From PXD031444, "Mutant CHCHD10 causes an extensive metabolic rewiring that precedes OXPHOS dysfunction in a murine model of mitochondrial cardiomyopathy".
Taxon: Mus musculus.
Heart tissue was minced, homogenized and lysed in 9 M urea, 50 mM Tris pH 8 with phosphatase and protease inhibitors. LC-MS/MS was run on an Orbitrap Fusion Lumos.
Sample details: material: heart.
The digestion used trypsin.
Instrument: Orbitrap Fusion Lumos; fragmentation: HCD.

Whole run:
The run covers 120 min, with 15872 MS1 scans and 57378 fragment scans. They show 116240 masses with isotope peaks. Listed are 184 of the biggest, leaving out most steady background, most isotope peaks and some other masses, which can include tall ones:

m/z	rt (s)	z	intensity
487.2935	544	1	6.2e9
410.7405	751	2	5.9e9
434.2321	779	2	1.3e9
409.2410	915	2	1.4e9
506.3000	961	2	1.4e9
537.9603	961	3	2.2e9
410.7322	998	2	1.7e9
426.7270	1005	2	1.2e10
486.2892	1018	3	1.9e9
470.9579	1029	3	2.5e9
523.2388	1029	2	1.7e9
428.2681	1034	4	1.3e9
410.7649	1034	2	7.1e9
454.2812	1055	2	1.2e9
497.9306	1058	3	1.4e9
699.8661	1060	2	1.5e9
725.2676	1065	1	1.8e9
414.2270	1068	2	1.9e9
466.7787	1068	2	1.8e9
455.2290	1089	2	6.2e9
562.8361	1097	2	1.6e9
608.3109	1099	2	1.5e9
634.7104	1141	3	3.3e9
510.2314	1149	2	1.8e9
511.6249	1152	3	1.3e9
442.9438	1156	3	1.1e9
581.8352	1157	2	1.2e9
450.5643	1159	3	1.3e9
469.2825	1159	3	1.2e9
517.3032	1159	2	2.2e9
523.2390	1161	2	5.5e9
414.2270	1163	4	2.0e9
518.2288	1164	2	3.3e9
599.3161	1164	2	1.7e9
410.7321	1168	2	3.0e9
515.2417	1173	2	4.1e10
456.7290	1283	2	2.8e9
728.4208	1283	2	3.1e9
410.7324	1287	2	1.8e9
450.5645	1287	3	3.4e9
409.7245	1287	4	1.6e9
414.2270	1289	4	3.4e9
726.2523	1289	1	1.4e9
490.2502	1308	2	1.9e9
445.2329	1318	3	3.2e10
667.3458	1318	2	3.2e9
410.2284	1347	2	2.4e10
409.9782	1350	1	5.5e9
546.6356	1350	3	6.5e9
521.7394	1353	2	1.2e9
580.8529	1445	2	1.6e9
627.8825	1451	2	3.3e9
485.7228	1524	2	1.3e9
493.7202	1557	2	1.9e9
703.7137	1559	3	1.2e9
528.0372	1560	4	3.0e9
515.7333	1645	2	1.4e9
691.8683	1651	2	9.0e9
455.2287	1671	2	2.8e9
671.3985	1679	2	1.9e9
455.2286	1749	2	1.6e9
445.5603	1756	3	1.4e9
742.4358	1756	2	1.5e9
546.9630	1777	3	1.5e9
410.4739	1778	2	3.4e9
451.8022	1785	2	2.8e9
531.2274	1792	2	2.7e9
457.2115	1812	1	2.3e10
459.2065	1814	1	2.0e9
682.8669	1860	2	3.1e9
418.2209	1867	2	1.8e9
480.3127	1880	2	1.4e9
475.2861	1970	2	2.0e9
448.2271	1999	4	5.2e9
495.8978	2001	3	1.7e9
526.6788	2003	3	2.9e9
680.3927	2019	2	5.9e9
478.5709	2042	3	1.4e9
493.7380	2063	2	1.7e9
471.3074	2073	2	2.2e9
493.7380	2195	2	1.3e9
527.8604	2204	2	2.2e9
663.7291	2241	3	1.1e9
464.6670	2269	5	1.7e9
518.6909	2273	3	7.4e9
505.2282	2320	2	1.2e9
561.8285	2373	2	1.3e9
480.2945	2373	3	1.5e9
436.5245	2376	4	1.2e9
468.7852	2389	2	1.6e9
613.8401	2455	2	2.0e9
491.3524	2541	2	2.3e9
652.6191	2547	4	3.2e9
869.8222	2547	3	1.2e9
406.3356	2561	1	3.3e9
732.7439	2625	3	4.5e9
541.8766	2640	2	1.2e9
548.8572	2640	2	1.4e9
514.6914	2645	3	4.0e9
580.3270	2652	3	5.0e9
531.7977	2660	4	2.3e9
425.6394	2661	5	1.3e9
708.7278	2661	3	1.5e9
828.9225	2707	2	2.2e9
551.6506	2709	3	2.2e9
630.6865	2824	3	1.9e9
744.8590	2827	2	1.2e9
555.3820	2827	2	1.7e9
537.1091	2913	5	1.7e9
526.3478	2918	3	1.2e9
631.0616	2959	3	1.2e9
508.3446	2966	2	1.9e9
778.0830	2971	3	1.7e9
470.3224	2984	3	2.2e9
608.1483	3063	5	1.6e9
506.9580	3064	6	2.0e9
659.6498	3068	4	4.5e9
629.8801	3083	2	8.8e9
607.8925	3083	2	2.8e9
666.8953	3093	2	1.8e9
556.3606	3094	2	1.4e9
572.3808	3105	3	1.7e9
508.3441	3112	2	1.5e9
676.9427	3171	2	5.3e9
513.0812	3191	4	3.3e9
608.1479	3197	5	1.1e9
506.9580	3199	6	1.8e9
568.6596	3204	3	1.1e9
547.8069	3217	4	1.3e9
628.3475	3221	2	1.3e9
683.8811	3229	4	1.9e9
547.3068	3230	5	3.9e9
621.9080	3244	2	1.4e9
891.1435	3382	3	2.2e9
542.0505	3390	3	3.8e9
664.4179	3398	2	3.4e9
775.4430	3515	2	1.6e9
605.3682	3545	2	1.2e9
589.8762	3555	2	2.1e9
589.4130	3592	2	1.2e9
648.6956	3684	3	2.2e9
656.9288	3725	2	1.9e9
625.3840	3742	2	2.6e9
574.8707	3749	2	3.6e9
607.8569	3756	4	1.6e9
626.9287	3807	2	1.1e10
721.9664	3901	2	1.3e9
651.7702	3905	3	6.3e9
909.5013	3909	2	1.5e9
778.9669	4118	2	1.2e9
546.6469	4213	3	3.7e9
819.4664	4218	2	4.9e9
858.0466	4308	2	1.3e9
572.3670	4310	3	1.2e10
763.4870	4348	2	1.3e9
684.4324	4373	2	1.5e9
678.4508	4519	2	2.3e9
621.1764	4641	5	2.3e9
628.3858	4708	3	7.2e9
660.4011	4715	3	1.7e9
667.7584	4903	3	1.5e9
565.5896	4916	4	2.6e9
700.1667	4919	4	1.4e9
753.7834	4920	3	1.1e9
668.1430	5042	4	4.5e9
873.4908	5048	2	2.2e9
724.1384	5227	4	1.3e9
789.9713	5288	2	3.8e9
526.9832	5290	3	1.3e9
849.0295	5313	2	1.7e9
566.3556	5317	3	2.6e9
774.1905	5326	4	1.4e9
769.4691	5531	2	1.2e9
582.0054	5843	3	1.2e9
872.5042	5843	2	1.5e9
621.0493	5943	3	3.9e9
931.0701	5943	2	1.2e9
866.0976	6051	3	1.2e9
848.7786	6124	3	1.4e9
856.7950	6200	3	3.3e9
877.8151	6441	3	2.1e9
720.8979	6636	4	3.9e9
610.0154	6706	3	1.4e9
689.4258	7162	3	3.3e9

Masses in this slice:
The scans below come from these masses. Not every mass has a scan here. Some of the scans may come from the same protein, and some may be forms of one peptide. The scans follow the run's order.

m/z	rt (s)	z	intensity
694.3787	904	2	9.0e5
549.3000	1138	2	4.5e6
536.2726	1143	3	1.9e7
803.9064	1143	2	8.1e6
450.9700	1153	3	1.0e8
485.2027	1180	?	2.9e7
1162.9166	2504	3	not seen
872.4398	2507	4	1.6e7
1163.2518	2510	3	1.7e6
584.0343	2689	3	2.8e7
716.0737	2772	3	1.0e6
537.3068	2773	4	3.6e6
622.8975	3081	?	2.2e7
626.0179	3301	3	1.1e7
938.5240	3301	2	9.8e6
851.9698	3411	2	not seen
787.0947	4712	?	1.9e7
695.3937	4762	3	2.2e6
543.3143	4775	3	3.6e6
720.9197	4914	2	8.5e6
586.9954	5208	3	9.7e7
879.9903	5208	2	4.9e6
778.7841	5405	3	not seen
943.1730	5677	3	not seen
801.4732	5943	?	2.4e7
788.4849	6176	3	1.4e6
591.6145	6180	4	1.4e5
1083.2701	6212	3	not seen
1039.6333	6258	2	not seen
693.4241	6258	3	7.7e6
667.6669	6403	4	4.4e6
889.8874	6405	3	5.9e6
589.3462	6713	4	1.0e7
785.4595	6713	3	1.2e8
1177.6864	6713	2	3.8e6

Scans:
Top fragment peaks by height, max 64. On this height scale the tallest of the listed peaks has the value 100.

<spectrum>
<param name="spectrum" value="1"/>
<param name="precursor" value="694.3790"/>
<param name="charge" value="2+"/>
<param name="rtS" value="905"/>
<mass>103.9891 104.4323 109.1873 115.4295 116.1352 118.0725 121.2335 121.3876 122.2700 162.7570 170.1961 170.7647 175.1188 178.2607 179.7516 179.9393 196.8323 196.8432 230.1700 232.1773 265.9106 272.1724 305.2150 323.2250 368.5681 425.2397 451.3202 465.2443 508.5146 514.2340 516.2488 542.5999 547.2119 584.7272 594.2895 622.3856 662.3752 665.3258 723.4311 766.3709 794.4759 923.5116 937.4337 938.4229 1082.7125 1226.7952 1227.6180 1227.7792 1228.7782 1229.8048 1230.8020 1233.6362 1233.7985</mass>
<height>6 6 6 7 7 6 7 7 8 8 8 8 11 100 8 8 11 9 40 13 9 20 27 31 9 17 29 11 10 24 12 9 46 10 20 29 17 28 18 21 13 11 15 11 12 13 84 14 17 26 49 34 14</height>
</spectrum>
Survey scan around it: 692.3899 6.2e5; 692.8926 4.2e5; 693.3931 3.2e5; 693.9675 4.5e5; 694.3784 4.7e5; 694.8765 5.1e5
Peptide: (tmtpro)-C(cam)EATGNK(tmtpro) [99%]
Fragment assignments:
whole tag: 305.22
y1: 451.32
b1: 465.24
b2: 594.29
y3: 622.39
b3: 665.33
y4: 723.43
b4: 766.37
y5: 794.48
y6: 923.51
b6: 937.43

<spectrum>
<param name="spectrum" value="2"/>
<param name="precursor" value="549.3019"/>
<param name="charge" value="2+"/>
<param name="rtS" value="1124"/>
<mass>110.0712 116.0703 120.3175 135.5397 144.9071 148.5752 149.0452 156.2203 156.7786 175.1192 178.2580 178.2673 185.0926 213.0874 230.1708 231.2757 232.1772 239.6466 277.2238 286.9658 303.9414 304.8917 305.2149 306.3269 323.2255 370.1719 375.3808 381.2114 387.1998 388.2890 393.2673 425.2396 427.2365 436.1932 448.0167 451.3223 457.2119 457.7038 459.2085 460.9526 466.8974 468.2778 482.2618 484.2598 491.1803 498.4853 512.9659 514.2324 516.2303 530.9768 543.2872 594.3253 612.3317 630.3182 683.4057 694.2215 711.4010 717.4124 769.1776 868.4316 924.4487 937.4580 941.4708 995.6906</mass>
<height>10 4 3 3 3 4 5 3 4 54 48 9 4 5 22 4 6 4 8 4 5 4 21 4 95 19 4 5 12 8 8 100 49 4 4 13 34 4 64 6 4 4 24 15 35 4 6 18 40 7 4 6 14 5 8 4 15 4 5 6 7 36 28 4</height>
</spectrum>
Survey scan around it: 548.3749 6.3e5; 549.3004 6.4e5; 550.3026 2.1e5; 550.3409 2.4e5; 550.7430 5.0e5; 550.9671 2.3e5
Peptide: (tmtpro)-YSGVPDR [90%]
Fragment assignments:
y1: 175.12
whole tag: 305.21
y3-NH3: 370.17
y3: 387.20
b1: 468.28
y5: 543.29
b3-H2O: 594.33
b3: 612.33
y6: 630.32
a4: 683.41
b4: 711.40

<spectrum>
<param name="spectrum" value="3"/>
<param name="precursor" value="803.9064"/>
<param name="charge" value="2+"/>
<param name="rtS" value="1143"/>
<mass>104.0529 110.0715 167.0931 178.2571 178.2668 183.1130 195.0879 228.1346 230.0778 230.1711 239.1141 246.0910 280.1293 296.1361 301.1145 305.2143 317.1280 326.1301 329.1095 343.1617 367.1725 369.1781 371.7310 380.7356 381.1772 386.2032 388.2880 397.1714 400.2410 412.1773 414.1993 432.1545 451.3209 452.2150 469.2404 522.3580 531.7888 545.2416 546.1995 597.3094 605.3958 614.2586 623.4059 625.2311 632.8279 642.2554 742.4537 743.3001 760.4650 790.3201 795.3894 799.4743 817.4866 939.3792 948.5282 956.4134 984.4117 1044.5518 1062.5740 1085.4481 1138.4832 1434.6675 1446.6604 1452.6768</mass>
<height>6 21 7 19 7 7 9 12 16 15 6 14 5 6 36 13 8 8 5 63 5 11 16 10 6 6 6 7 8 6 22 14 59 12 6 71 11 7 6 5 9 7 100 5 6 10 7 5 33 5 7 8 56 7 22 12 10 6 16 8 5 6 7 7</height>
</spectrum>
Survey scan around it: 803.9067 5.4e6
Peptide: INDAMNMGHTAK(tmtpro) [99%]
Fragment assignments:
immonium M: 104.05
immonium H: 110.07
internal-GH-CO: 167.09
internal-GH: 195.09
b2: 228.13
internal-ND: 230.08
internal-HT: 239.11
internal-MN: 246.09
internal-GHT: 296.14
internal-NDA: 301.11
whole tag: 305.21
internal-AMN: 317.13
internal-MGH: 326.13
b3: 343.16
internal-GHTA: 367.17
a4: 386.20
b4-NH3: 397.17
b4: 414.20
internal-NDAM: 432.15
y1: 451.32
y2: 522.36
y7(2+): 531.79
b5: 545.24
y8(2+): 597.31
y3-H2O: 605.40
y3: 623.41
y9(2+): 632.83
b6-NH3: 642.26
y4-H2O: 742.45
y4: 760.47
b7: 790.32
prec-NH3(2+): 795.39
y5-H2O: 799.47
y5: 817.49
y6: 948.53
a9: 956.41
b9: 984.41
y7-H2O: 1044.55
y7: 1062.57
b10: 1085.45
b11-H2O: 1138.48

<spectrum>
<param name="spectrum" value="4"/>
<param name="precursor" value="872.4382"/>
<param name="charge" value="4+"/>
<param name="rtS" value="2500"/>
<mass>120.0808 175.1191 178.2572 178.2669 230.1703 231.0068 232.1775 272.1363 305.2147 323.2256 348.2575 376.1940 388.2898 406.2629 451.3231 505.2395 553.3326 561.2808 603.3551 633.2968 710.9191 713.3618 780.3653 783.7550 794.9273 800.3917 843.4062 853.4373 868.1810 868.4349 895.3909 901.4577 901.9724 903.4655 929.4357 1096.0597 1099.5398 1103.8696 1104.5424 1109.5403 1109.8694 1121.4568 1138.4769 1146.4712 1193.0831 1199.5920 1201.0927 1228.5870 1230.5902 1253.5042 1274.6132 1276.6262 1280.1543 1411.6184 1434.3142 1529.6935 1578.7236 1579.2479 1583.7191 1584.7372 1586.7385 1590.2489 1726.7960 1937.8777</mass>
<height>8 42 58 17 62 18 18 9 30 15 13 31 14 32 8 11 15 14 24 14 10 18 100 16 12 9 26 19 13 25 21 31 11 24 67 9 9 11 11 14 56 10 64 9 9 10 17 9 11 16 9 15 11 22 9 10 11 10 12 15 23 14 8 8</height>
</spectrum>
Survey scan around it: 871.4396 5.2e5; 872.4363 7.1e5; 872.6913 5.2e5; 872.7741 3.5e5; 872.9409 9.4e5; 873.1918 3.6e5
Peptide: (tmtpro)-TFC(cam)SEPEK(tmtpro)VDK(tmtpro)DNEDFQESNR [99%]
Fragment assignments:
immonium F: 120.08
y1: 175.12
y2-NH3: 272.14
whole tag: 305.21
y3: 376.19
b1: 406.26
y4: 505.24
b2: 553.33
y5: 633.30
b3: 713.36
y6: 780.37
b12(3+): 783.76
b4: 800.39
y11(2+): 843.41
y16(3+): 853.44
prec-NH3(4+): 868.18
prec-NH3(4+) 13C: 868.43
y7: 895.39
b5: 929.44
y9-NH3: 1121.46
y9: 1138.48
y10: 1253.50

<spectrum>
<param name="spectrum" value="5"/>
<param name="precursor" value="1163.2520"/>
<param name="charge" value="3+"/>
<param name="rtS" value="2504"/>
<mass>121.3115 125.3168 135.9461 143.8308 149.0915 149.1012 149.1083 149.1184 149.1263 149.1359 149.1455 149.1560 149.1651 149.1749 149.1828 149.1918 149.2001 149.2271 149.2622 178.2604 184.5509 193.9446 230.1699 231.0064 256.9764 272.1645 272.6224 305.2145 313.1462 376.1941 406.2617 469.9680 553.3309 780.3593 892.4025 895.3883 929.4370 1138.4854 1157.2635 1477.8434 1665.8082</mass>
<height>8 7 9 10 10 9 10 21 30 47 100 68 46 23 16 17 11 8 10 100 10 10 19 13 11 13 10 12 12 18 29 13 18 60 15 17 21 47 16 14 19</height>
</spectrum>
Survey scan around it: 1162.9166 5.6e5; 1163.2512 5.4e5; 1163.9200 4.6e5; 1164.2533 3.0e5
Peptide: (tmtpro)-TFC(cam)SEPEK(tmtpro)VDK(tmtpro)DNEDFQESNR picked at isotope +1 [90%]
Fragment assignments:
whole tag: 305.21
y3: 376.19
b1: 406.26
b2: 553.33
y6: 780.36
y12-NH3(2+): 892.40
y7: 895.39
b5: 929.44
y9: 1138.49

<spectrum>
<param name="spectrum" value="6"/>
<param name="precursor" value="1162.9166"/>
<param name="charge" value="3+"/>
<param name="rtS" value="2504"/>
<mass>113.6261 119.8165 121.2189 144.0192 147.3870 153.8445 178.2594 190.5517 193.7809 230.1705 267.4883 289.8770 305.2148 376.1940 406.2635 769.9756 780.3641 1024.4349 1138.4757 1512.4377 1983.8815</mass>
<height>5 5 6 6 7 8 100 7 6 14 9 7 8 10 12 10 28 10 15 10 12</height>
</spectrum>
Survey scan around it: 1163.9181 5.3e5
Same neutral mass as scan 4, in a different charge state and at about the same time. Recurring here: scan 4's b1, y3, y6 and y9.
Peptide: (tmtpro)-TFC(cam)SEPEK(tmtpro)VDK(tmtpro)DNEDFQESNR [90%]
Fragment assignments:
whole tag: 305.21
y3: 376.19
b1: 406.26
y6: 780.36
y8: 1024.43
y9: 1138.48

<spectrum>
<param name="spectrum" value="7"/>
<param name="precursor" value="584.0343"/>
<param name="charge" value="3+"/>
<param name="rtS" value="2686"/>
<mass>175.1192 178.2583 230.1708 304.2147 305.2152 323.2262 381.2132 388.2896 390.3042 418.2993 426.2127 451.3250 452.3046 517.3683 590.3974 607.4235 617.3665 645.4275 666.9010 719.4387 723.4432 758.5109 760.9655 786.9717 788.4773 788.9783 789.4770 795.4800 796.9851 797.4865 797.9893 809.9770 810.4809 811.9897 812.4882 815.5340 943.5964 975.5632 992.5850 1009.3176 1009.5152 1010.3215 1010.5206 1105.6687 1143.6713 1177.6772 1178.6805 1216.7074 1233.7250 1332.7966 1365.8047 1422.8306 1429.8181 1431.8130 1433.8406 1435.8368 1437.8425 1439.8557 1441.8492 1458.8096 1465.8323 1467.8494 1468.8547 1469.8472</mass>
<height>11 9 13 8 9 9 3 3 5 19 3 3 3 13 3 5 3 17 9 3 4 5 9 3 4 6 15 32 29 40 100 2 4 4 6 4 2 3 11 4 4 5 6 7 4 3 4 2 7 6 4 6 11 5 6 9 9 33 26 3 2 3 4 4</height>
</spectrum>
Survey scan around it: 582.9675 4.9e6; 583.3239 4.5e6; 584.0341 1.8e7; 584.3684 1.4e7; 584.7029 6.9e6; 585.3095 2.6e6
Peptide: (tmtpro)-LVQLGQAEK(tmtpro)R [99%]
Fragment assignments:
y1: 175.12
y2(2+): 304.21
whole tag: 305.22
a1: 390.30
b1: 418.30
b2: 517.37
y2-NH3: 590.40
y2: 607.42
y8(2+): 617.37
b3: 645.43
y9(2+): 666.90
y3-NH3: 719.44
b4: 758.51
b5: 815.53
b6: 943.60
y6-NH3: 975.56
y6: 992.59
y7: 1105.67
b8: 1143.67
y8-NH3: 1216.71
y8: 1233.73
y9: 1332.80

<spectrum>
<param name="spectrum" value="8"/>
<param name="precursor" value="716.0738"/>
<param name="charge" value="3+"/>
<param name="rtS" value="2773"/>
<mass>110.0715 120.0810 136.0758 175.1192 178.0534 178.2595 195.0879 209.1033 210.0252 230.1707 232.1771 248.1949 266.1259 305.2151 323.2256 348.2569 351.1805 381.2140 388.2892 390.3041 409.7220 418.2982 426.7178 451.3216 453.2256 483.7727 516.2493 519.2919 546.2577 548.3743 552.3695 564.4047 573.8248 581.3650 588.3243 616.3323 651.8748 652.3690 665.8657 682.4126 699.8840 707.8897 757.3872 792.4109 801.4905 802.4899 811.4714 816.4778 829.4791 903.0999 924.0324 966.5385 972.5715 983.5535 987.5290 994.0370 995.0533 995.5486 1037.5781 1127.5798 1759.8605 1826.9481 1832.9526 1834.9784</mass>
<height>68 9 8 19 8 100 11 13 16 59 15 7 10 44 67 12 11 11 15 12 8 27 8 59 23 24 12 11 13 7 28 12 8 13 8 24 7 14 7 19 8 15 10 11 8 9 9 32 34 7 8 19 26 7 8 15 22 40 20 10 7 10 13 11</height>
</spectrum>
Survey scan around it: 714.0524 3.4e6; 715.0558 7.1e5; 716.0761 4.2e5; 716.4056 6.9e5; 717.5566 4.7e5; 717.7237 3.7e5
Peptide: (tmtpro)-IYTFHAHGVTYTK(tmtpro) [99%]
Fragment assignments:
immonium H: 110.07
immonium F: 120.08
immonium Y: 136.08
internal-AHG: 266.13
whole tag: 305.22
a1: 390.30
b1: 418.30
y1: 451.32
b5(2+): 483.77
b6(2+): 519.29
y2: 552.37
b2: 581.37
b8(2+): 616.33
b9(2+): 665.87
b3: 682.41
a4: 801.49
b4-H2O: 811.47
y4: 816.48
b4: 829.48
b5: 966.54
y6: 972.57
b6: 1037.58

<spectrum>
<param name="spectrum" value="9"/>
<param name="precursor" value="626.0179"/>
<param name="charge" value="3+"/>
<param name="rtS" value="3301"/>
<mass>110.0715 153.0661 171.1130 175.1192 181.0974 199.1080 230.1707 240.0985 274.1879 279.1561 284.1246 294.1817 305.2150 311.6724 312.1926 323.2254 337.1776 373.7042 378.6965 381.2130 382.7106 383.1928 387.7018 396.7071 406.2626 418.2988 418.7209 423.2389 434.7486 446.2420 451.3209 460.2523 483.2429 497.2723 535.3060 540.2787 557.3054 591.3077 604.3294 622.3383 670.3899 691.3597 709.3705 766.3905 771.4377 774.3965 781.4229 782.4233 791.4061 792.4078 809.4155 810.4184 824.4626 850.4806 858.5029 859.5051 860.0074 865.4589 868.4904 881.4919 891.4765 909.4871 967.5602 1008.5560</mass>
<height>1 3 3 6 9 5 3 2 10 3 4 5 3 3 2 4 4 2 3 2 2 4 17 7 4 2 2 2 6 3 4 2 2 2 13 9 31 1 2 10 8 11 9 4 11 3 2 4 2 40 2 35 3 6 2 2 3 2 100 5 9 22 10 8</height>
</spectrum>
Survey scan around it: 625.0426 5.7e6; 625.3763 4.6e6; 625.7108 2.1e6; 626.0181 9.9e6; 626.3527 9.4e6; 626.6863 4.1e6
Peptide: (tmtpro)-TESSTVVPTLPGEVR [99%]
Fragment assignments:
internal-PT-CO: 171.11
y1: 175.12
internal-PT-H2O: 181.10
internal-PT: 199.11
y2: 274.19
y5(2+): 279.16
internal-PGE: 284.12
internal-PTL-H2O: 294.18
whole tag: 305.22
internal-PTL: 312.19
internal-PGEV: 383.19
b1: 406.26
y8(2+): 434.75
y4: 460.25
b2: 535.31
y5-NH3: 540.28
y5: 557.31
b3-H2O: 604.33
b3: 622.34
y6: 670.39
b4-H2O: 691.36
b4: 709.37
y7: 771.44
a5: 782.42
b5-H2O: 792.41
b5: 810.42
y8-H2O: 850.48
y8: 868.49
a6: 881.49
b6-H2O: 891.48
b6: 909.49
y9: 967.56
b7: 1008.56

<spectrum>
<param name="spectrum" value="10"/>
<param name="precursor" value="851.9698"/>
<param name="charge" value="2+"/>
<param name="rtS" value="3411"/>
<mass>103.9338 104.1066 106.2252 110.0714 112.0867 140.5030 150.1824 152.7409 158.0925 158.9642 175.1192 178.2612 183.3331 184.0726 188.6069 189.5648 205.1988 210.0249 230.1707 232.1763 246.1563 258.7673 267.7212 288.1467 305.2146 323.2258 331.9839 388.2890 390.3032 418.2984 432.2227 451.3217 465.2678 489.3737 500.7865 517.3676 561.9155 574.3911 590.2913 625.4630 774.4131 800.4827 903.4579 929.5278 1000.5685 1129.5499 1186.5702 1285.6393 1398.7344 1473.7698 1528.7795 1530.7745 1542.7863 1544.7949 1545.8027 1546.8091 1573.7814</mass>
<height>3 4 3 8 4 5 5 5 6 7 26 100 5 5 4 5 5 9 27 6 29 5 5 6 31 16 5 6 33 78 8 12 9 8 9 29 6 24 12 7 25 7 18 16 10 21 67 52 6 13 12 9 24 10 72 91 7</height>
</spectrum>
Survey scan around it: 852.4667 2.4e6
Peptide: (tmtpro)-LVGPEEALSAGEAR [99%]
Fragment assignments:
immonium R-NH3: 112.09
y1-NH3: 158.09
y1: 175.12
y2: 246.16
whole tag: 305.21
a1: 390.30
b1: 418.30
y4: 432.22
a2: 489.37
b2: 517.37
b3: 574.39
y6: 590.29
y8: 774.41
b5: 800.48
y9: 903.46
b6: 929.53
b7: 1000.57
y11: 1129.55
y12: 1186.57
y13: 1285.64

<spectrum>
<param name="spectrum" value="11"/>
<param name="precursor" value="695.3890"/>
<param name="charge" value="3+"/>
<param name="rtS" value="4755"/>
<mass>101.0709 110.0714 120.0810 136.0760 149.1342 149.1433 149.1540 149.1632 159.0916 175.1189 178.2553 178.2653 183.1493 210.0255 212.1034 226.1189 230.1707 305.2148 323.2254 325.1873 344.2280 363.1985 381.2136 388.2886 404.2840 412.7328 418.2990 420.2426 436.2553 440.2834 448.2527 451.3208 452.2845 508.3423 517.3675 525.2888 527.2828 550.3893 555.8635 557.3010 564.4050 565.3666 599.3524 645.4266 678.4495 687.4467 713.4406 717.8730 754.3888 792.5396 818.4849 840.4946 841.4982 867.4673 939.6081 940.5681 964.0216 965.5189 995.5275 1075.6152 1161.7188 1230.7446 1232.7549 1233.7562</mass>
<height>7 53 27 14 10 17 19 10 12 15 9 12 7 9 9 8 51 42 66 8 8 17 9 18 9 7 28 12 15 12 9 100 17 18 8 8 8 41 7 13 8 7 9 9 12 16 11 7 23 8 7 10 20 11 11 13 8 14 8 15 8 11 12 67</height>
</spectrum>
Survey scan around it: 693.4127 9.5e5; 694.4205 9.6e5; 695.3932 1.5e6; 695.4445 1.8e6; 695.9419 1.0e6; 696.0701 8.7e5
Peptide: (tmtpro)-MFGNLQGLTMHVK(tmtpro) [90%]
Fragment assignments:
immonium Q: 101.07
immonium H: 110.07
immonium F: 120.08
whole tag: 305.21
y3(2+): 344.23
b1: 436.26
y1: 451.32
y2: 550.39
y3: 687.45
b4: 754.39
y4: 818.48
b5: 867.47
b6: 995.53

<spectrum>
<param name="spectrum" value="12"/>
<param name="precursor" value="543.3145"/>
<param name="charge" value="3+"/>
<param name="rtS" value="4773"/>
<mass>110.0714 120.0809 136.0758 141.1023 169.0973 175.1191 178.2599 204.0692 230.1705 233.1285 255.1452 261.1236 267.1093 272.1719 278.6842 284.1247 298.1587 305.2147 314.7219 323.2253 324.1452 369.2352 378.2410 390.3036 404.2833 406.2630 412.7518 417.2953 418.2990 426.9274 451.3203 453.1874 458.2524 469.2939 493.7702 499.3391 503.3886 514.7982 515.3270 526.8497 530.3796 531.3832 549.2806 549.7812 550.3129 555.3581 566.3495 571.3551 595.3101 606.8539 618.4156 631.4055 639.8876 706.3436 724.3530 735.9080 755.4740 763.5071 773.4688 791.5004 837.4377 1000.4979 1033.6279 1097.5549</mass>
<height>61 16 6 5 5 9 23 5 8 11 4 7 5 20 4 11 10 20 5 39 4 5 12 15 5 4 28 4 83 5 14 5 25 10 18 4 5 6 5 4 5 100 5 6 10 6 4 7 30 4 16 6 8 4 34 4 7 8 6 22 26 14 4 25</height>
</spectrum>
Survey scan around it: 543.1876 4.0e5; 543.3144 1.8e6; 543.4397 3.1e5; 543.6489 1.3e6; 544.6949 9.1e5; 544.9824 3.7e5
Peptide: (tmtpro)-LIPYIEHWPR [99%]
Fragment assignments:
immonium H: 110.07
immonium Y: 136.08
y1: 175.12
internal-PY-CO: 233.13
y2-NH3: 255.15
internal-PY: 261.12
internal-EH: 267.11
y2: 272.17
y4(2+): 298.16
whole tag: 305.21
internal-HW: 324.15
a1: 390.30
b1: 418.30
internal-EHW: 453.19
y3: 458.25
a2: 503.39
b2: 531.38
y8(2+): 549.28
y8(2+) 13C: 549.78
y4: 595.31
y5-H2O: 706.34
y5: 724.35
a4: 763.51
b4: 791.50
y6: 837.44
y7: 1000.50
b6: 1033.63
y8: 1097.55

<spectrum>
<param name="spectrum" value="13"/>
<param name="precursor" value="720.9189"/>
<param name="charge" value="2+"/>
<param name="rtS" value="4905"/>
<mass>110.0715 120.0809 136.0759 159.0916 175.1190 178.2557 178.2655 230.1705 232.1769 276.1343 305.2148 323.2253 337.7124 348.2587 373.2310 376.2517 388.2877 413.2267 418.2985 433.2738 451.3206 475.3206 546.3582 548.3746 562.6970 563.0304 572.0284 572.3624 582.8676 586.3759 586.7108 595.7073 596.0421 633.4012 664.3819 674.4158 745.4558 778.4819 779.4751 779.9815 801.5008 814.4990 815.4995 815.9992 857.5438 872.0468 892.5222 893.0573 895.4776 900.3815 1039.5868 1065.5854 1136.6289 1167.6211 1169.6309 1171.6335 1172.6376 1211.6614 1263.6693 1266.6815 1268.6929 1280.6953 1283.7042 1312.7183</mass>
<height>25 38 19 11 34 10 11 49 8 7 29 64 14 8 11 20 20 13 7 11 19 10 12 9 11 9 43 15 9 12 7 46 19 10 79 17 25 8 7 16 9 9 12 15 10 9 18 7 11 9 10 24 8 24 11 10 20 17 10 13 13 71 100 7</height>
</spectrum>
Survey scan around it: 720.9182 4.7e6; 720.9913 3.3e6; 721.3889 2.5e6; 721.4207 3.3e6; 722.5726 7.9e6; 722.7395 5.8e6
Peptide: (tmtpro)-AGLQAFFQVR [99%]
Fragment assignments:
immonium F: 120.08
y1: 175.12
whole tag: 305.21
a1: 348.26
b1: 376.25
b2: 433.27
b3: 546.36
b4: 674.42
b5: 745.46
b6: 892.52
y7: 895.48
b7: 1039.59
y9: 1065.59

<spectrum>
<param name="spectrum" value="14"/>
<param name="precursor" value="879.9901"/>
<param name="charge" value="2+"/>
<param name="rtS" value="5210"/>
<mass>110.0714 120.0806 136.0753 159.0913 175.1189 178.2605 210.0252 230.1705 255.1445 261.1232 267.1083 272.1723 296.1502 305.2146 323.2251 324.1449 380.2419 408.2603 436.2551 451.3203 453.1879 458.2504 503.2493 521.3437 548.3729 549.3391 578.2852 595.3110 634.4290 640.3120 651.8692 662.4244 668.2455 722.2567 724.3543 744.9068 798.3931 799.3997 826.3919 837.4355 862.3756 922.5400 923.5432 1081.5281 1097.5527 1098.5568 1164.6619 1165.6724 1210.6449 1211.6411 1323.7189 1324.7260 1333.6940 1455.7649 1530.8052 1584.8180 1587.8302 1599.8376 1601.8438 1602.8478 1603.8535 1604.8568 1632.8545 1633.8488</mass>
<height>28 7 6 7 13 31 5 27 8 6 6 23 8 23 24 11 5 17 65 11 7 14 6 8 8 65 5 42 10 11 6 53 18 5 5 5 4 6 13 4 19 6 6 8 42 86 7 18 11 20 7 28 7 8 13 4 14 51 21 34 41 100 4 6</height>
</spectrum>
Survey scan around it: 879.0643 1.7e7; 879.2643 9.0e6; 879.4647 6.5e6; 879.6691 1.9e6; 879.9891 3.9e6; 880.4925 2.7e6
Against scan 12, this peptide measures about 131.04 Da heavier. Shared peaks include that scan's y1, y2, y3, y4, y5, y6 and y8. Shifted by that mass: that scan's b1 to 549.34 (b2 here), b2 to 662.42 (b3 here), b4 to 922.54 (b5 here), b6 to 1164.66 (b7 here).
Peptide: (tmtpro)-MLIPYIEHWPR [99%]
Fragment assignments:
immonium H: 110.07
immonium Y: 136.08
immonium W: 159.09
y1: 175.12
y2-NH3: 255.14
y2: 272.17
whole tag: 305.21
a1: 408.26
b1: 436.26
internal-EHW: 453.19
y3: 458.25
internal-PYIE: 503.25
a2: 521.34
b2: 549.34
y4-NH3: 578.29
y4: 595.31
a3: 634.43
internal-PYIEH: 640.31
b3: 662.42
y5: 724.35
internal-PYIEHW: 826.39
y6: 837.44
b5: 922.54
b5 13C: 923.54
y8: 1097.55
b7: 1164.66
y9: 1210.64
y10: 1323.72

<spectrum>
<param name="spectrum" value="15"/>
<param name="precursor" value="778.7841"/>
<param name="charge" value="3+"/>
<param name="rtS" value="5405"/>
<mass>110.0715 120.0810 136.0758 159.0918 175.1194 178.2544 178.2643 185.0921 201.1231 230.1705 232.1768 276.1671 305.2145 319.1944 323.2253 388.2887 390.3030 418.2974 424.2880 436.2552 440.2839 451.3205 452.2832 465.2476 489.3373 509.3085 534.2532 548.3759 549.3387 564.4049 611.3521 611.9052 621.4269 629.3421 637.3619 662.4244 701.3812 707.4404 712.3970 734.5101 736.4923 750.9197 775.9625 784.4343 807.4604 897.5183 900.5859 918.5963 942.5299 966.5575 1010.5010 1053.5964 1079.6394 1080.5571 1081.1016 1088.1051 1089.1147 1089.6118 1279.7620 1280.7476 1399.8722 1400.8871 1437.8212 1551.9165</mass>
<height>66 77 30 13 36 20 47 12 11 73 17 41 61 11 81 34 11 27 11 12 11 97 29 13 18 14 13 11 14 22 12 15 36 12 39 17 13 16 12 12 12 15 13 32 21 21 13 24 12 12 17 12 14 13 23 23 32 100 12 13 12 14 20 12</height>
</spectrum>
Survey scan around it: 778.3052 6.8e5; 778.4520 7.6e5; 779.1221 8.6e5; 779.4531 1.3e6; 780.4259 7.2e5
Peptide: (tmtpro)-FGQFLSASLLK(tmtpro)EETR [99%]
Fragment assignments:
immonium F: 120.08
y1: 175.12
y2: 276.17
whole tag: 305.21
a1: 424.29
b1: 452.28
b2: 509.31
y4: 534.25
b3: 637.36
y11(2+): 775.96
b4: 784.43
b5: 897.52
y5: 966.56
y6: 1079.64
y8: 1279.76
y10: 1437.82

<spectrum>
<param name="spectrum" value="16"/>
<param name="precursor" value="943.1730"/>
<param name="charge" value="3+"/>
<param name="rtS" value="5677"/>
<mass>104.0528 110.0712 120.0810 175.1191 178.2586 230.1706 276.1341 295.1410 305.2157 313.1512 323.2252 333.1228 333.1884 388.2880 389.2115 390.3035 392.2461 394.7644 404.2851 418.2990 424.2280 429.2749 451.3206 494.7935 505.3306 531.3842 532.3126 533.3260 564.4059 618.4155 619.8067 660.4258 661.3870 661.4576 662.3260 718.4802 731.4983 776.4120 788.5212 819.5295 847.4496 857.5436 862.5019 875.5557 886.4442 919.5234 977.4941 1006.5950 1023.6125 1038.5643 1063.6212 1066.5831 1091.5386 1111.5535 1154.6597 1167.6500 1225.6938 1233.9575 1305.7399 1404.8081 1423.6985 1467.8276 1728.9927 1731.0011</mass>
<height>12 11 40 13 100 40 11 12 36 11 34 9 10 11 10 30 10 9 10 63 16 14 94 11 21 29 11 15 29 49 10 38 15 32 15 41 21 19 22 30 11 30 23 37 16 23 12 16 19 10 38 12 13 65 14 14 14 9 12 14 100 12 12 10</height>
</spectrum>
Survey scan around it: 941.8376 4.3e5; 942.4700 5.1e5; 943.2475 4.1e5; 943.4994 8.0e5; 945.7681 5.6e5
Peptide: (tmtpro)-SLLLGSMGLEVPSQPQQYYVASR [99%]
Fragment assignments:
immonium M: 104.05
y1: 175.12
internal-PSQ-H2O: 295.14
whole tag: 305.22
internal-PSQ: 313.15
internal-GSMG: 333.12
y3: 333.19
b1: 392.25
b2: 505.33
b3: 618.42
b4: 731.50
b5: 788.52
b6-H2O: 857.54
b6: 875.56
y7: 886.44
b7: 1006.60
b8: 1063.62
y9: 1111.55
b10: 1305.74
b11: 1404.81
y12: 1423.70
Likely co-fragmented peptide: (tmtpro)-IIEAMGFTGPLK(tmtpro)/2 at m/z 943.06, with y1 451.32, b2 531.38, y2 564.41, b3 660.43, y3 661.46, y4 718.48, y5 819.53, b5 862.50, b6 919.52, y7 1023.61, y8 1154.66, y9 1225.69, y11 1467.83

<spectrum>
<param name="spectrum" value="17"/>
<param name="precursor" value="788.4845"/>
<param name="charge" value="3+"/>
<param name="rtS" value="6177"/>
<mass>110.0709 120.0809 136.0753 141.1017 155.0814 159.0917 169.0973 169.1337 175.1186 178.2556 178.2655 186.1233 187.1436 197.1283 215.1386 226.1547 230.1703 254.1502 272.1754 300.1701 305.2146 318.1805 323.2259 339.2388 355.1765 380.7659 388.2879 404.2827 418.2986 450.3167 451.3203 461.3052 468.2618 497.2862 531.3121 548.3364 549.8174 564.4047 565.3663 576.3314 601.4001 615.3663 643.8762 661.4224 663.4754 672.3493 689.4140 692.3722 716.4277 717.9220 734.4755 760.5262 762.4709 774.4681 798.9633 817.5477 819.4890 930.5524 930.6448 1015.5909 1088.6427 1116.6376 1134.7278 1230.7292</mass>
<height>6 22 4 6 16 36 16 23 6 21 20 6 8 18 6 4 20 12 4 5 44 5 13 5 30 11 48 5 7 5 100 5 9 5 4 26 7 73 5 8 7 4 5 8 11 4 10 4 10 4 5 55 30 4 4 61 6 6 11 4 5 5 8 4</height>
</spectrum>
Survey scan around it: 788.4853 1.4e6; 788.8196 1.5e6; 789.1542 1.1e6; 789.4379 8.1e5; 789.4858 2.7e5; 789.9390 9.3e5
Peptide: TIDK(tmtpro)PAWLGFLGPVIK(tmtpro) [99%]
Fragment assignments:
immonium F: 120.08
internal-PA-CO: 141.10
internal-GP: 155.08
immonium W: 159.09
internal-PA: 169.10
a2: 187.14
b2-H2O: 197.13
b2: 215.14
internal-GPV: 254.15
internal-WL-CO: 272.18
internal-WL: 300.17
whole tag: 305.21
internal-LGF: 318.18
internal-PAW: 355.18
y4(2+): 380.77
y1: 451.32
internal-PAWL: 468.26
internal-DK(tmtpro): 548.34
b7-H2O(2+): 549.82
y2: 564.40
internal-K(tmtpro)PA: 601.40
b8(2+): 615.37
b9(2+): 643.88
internal-IDK(tmtpro): 661.42
y3: 663.48
internal-PAWLGF: 672.35
internal-DK(tmtpro)PA: 716.43
a4: 734.48
y4: 760.53
b4: 762.47
y5: 817.55
b6: 930.55
y6: 930.64
a7: 1088.64
b7: 1116.64
y8: 1134.73

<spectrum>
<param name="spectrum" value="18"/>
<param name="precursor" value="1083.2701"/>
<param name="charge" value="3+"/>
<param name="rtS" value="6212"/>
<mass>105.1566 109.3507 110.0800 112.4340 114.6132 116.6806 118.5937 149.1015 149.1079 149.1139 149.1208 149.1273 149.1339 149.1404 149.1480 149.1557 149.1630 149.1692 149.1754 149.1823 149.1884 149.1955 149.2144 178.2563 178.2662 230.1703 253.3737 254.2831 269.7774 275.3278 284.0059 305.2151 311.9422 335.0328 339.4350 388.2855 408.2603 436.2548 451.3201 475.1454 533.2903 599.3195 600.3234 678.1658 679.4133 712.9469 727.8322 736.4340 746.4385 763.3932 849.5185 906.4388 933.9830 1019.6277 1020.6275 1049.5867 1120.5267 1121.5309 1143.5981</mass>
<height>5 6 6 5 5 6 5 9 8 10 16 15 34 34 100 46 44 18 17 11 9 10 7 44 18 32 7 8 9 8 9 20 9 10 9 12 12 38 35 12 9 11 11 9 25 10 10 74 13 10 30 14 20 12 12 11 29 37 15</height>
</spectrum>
Peptide: (tmtpro)-MYYSGVDPTK(tmtpro)DIFTGLIGPMK(tmtpro) picked at isotope +2 [90%]
Fragment assignments:
whole tag: 305.22
a1: 408.26
b1: 436.25
y1: 451.32
b2: 599.32
b2 13C: 600.32
y3: 679.41
y4: 736.43
internal-DPTK(tmtpro): 746.44
y5: 849.52
b5: 906.44
y7: 1019.63
y7 13C: 1020.63
b7: 1120.53
b7 13C: 1121.53

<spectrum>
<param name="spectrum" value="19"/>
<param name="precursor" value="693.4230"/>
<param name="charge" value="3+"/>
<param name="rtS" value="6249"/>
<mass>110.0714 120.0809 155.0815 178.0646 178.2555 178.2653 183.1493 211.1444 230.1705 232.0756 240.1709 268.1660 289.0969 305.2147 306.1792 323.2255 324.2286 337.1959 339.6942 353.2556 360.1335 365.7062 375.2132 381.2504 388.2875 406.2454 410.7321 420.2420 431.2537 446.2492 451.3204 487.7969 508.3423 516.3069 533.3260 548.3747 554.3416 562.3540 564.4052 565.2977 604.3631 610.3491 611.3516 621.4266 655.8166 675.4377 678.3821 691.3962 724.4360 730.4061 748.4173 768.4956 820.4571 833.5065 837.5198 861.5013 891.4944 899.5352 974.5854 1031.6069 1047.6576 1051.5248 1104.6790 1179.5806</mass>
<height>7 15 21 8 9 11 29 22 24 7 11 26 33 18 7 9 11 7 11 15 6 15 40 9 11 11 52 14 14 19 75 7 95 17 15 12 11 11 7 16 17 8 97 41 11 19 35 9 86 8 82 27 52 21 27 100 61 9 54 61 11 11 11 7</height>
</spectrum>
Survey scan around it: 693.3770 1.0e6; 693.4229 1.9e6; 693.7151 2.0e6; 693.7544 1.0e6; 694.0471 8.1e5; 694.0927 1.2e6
Peptide: (tmtpro)-DIASGLIGPLILC(cam)K(tmtpro) [99%]
Fragment assignments:
internal-GP: 155.08
internal-PL-CO: 183.15
internal-PL: 211.14
internal-IGP: 268.17
whole tag: 305.21
y2(2+): 306.18
internal-PLI: 324.23
internal-LIGP: 381.25
b1: 420.24
y1: 451.32
b2: 533.33
b3: 604.36
y2: 611.35
b4: 691.40
y3: 724.44
b5-H2O: 730.41
b5: 748.42
a6: 833.51
y4: 837.52
b6: 861.50
b7: 974.59
b8: 1031.61
y6: 1047.66
y7: 1104.68
Likely co-fragmented peptide: (tmtpro)-EMLAAAC(cam)QMFLGK(tmtpro)/3 at m/z 693.38, with y2 508.34, b2 565.30, y3 621.43, b3 678.38, y4 768.50, b5 820.46, b6 891.49, y5 899.54, b7 1051.52, b8 1179.58

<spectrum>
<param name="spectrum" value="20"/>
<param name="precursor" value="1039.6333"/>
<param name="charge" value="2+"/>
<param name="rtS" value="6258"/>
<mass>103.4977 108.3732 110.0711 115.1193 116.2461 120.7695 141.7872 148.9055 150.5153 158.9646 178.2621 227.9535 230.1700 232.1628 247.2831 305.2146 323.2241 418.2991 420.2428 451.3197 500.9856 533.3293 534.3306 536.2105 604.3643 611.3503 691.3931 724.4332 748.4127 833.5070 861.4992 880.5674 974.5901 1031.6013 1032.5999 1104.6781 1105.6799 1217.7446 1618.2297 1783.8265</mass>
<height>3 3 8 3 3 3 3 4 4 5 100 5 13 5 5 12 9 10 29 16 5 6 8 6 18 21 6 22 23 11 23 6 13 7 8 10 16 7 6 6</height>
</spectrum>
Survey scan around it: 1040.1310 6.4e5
Same neutral mass as scan 19, in a different charge state and at about the same time. The peaks in common include that scan's b5, b6, b7, b8, y1, y2, y3 and y7.
Peptide: (tmtpro)-DIASGLIGPLILC(cam)K(tmtpro) [99%]
Fragment assignments:
whole tag: 305.21
b1: 420.24
y1: 451.32
b2: 533.33
b3: 604.36
y2: 611.35
b4: 691.39
y3: 724.43
b5: 748.41
a6: 833.51
b6: 861.50
b7: 974.59
b8: 1031.60
b8 13C: 1032.60
y7: 1104.68
y8: 1217.74

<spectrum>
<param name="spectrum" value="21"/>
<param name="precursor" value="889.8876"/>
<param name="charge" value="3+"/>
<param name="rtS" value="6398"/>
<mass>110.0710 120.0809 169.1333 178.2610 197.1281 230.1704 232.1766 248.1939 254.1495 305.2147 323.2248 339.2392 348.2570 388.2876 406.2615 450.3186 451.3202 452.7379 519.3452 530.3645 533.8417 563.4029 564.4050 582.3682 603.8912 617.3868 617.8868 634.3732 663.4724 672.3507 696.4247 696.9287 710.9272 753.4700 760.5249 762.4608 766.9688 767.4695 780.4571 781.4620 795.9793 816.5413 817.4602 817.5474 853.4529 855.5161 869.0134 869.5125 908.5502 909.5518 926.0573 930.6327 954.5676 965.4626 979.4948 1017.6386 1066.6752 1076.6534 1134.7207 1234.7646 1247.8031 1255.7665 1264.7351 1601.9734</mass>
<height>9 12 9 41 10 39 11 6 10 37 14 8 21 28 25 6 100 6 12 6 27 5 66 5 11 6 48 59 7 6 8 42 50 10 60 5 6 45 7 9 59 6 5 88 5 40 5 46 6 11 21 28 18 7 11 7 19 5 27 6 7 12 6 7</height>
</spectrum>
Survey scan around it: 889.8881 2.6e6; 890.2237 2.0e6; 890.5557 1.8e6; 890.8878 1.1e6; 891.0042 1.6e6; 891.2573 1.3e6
Relative to scan 17, this peptide measures about 304.21 Da heavier. Shared peaks include that scan's y1, y2, y3, y4, y5, y6 and y8. Moved by the same mass, divided by the ion's charge: that scan's b2 to 519.35, b4 to 1066.68, b6 to 1234.76, b8(2+) to 767.47, b9(2+) to 795.98.
Peptide: (tmtpro)-TIDK(tmtpro)PAWLGFLGPVIK(tmtpro) [99%]
Fragment assignments:
immonium F: 120.08
internal-PV-CO: 169.13
internal-PV: 197.13
internal-GPV: 254.15
whole tag: 305.21
b1: 406.26
y1: 451.32
b2: 519.35
internal-K(tmtpro)P: 530.36
b4(2+): 533.84
y2: 564.41
b5(2+): 582.37
b6(2+): 617.89
b3: 634.37
y3: 663.47
internal-PAWLGF: 672.35
b7(2+): 710.93
y4: 760.52
b8(2+): 767.47
b9(2+): 795.98
y5: 817.55
b10(2+): 869.51
b11(2+): 926.06
y6: 930.63
b12(2+): 954.57
y13(2+): 1017.64
b4: 1066.68
y8: 1134.72
b6: 1234.76
y9: 1247.80
y12: 1601.97

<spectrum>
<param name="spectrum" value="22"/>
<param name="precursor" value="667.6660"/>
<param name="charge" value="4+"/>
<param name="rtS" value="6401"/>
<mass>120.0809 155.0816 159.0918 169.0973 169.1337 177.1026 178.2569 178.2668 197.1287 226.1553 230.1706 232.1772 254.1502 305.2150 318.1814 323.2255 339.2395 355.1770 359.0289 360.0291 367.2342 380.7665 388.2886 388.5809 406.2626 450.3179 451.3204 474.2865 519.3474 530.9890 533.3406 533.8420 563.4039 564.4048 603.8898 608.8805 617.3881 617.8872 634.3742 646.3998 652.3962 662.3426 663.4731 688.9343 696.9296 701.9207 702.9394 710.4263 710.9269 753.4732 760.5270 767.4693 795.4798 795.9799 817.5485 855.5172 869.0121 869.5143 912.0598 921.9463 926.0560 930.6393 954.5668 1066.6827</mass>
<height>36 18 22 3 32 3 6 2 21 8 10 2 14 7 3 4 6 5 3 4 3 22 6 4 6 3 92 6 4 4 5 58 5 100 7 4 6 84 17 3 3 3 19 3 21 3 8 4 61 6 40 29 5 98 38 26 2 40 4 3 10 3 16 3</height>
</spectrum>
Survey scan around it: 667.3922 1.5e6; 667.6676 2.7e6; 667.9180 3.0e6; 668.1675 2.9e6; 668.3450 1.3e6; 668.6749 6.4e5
Same neutral mass as scan 21, in a different charge state and at about the same time. Recurring here: scan 21's b11(2+), b12(2+), y1, y2, y3, y4, y5 and y6.
Peptide: (tmtpro)-TIDK(tmtpro)PAWLGFLGPVIK(tmtpro) [99%]
Fragment assignments:
immonium F: 120.08
internal-GP: 155.08
immonium W: 159.09
internal-PA: 169.10
internal-PV-CO: 169.13
internal-PV: 197.13
internal-GPV: 254.15
whole tag: 305.22
internal-LGF: 318.18
internal-PAW: 355.18
internal-LGPV: 367.23
y4(2+): 380.77
b1: 406.26
y1: 451.32
b2: 519.35
b4(2+): 533.84
y2: 564.40
b6-H2O(2+): 608.88
b6(2+): 617.89
b3: 634.37
y3: 663.47
b7-H2O(2+): 701.92
b7(2+): 710.93
y4: 760.53
b8(2+): 767.47
b9(2+): 795.98
y5: 817.55
b10(2+): 869.51
b11(2+): 926.06
y6: 930.64
b12(2+): 954.57
b4: 1066.68

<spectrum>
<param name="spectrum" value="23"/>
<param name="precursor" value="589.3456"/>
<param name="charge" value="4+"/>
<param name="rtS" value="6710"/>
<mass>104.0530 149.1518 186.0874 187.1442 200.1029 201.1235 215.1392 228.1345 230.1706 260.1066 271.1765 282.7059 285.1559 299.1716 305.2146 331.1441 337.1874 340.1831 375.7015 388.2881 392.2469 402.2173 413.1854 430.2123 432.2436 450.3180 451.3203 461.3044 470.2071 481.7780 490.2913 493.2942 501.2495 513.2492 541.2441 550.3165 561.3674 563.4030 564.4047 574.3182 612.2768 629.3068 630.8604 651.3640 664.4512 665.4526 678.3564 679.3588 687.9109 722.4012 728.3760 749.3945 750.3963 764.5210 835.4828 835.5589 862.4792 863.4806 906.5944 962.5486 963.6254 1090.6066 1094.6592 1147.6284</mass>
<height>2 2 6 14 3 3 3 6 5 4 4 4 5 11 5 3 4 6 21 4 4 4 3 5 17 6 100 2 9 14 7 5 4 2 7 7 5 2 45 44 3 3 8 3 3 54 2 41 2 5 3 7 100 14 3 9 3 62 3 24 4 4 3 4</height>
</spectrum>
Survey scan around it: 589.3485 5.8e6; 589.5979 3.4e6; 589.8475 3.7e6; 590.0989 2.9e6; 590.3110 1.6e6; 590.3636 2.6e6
Peptide: (tmtpro)-STGEALVQGLMGAAVTLK(tmtpro) [99%]
Fragment assignments:
immonium M: 104.05
internal-QG: 186.09
internal-TL-CO: 187.14
internal-GAA: 200.10
internal-VT: 201.12
internal-TL: 215.14
internal-VQ: 228.13
internal-MGA: 260.11
y2(2+): 282.71
internal-VQG: 285.16
internal-QGL: 299.17
whole tag: 305.21
internal-MGAA: 331.14
b1: 392.25
internal-QGLM: 430.21
y1: 451.32
b2: 493.29
b3: 550.32
y2: 564.40
a4: 651.36
y3: 665.45
b4: 679.36
y11-H2O(2+): 687.91
a5: 722.40
b5: 750.40
y4: 764.52
a6: 835.48
y5: 835.56
b6: 863.48
y6: 906.59
b7: 962.55
y7: 963.63
b8: 1090.61
y8: 1094.66
b9: 1147.63

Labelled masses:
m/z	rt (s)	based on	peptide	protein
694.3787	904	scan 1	(tmtpro)-C(cam)EATGNK(tmtpro)	Sorbs1
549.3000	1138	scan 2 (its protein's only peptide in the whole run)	(tmtpro)-YSGVPDR	Ig kappa chain V region Mem5 (P84750) (rests on one peptide)
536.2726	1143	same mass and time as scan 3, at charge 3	INDAMNMGHTAK(tmtpro)	Coq9
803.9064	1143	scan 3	INDAMNMGHTAK(tmtpro)	Coq9
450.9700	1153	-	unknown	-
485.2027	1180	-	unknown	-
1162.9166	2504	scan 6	(tmtpro)-TFC(cam)SEPEK(tmtpro)VDK(tmtpro)DNEDFQESNR	Cp
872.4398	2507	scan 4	(tmtpro)-TFC(cam)SEPEK(tmtpro)VDK(tmtpro)DNEDFQESNR	Cp
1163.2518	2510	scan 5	(tmtpro)-TFC(cam)SEPEK(tmtpro)VDK(tmtpro)DNEDFQESNR picked at isotope +1	Cp
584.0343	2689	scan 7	(tmtpro)-LVQLGQAEK(tmtpro)R	Coq9
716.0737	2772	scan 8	(tmtpro)-IYTFHAHGVTYTK(tmtpro)	Cp
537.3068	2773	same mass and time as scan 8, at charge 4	(tmtpro)-IYTFHAHGVTYTK(tmtpro)	Cp
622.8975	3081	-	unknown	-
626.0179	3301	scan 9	(tmtpro)-TESSTVVPTLPGEVR	Cp
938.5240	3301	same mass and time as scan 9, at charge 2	(tmtpro)-TESSTVVPTLPGEVR	Cp
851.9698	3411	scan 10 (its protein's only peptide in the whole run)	(tmtpro)-LVGPEEALSAGEAR	Plod3 (rests on one peptide)
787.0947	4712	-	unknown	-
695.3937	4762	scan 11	(tmtpro)-MFGNLQGLTMHVK(tmtpro)	Cp
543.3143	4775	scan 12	(tmtpro)-LIPYIEHWPR	Coq9
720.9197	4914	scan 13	(tmtpro)-AGLQAFFQVR	Cp
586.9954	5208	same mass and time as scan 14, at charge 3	(tmtpro)-MLIPYIEHWPR	Coq9
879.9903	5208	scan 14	(tmtpro)-MLIPYIEHWPR	Coq9
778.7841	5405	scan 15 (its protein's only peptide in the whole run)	(tmtpro)-FGQFLSASLLK(tmtpro)EETR	Art4 (rests on one peptide)
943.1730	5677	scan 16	(tmtpro)-SLLLGSMGLEVPSQPQQYYVASR	Sorbs1
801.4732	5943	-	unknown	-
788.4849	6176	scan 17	TIDK(tmtpro)PAWLGFLGPVIK(tmtpro)	Cp
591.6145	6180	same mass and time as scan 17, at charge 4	TIDK(tmtpro)PAWLGFLGPVIK(tmtpro)	Cp
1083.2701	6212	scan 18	(tmtpro)-MYYSGVDPTK(tmtpro)DIFTGLIGPMK(tmtpro) picked at isotope +2	Cp
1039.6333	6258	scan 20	(tmtpro)-DIASGLIGPLILC(cam)K(tmtpro)	Cp
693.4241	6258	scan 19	(tmtpro)-DIASGLIGPLILC(cam)K(tmtpro)	Cp
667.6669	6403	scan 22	(tmtpro)-TIDK(tmtpro)PAWLGFLGPVIK(tmtpro)	Cp
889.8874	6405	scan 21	(tmtpro)-TIDK(tmtpro)PAWLGFLGPVIK(tmtpro)	Cp
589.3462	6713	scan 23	(tmtpro)-STGEALVQGLMGAAVTLK(tmtpro)	Coq9
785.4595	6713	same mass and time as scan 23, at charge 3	(tmtpro)-STGEALVQGLMGAAVTLK(tmtpro)	Coq9
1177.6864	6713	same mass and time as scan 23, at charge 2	(tmtpro)-STGEALVQGLMGAAVTLK(tmtpro)	Coq9

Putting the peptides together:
- Scans 1 and 16: 2 peptides of Sorbin and SH3 domain containing 1 (Sorbs1, A0A668KLG2). These scans cover residues 111-133 and 146-152 of its 352 residues.
- Scans 3, 7, 12, 14 and 23: 5 peptides of Ubiquinone biosynthesis protein COQ9, mitochondrial (Coq9, Q8K1Z0). These scans cover residues 162-171, 187-197, 272-283 and 287-304 of its 313 residues.
- Scans 4, 5, 6, 8, 9, 11, 13, 17, 18, 19, 20, 21 and 22: 8 peptides of Ceruloplasmin (Cp, Q61147). These scans cover residues 83-98, 116-128, 187-200, 237-257, 345-354, 533-553, 836-850 and 960-972 of its 1061 residues.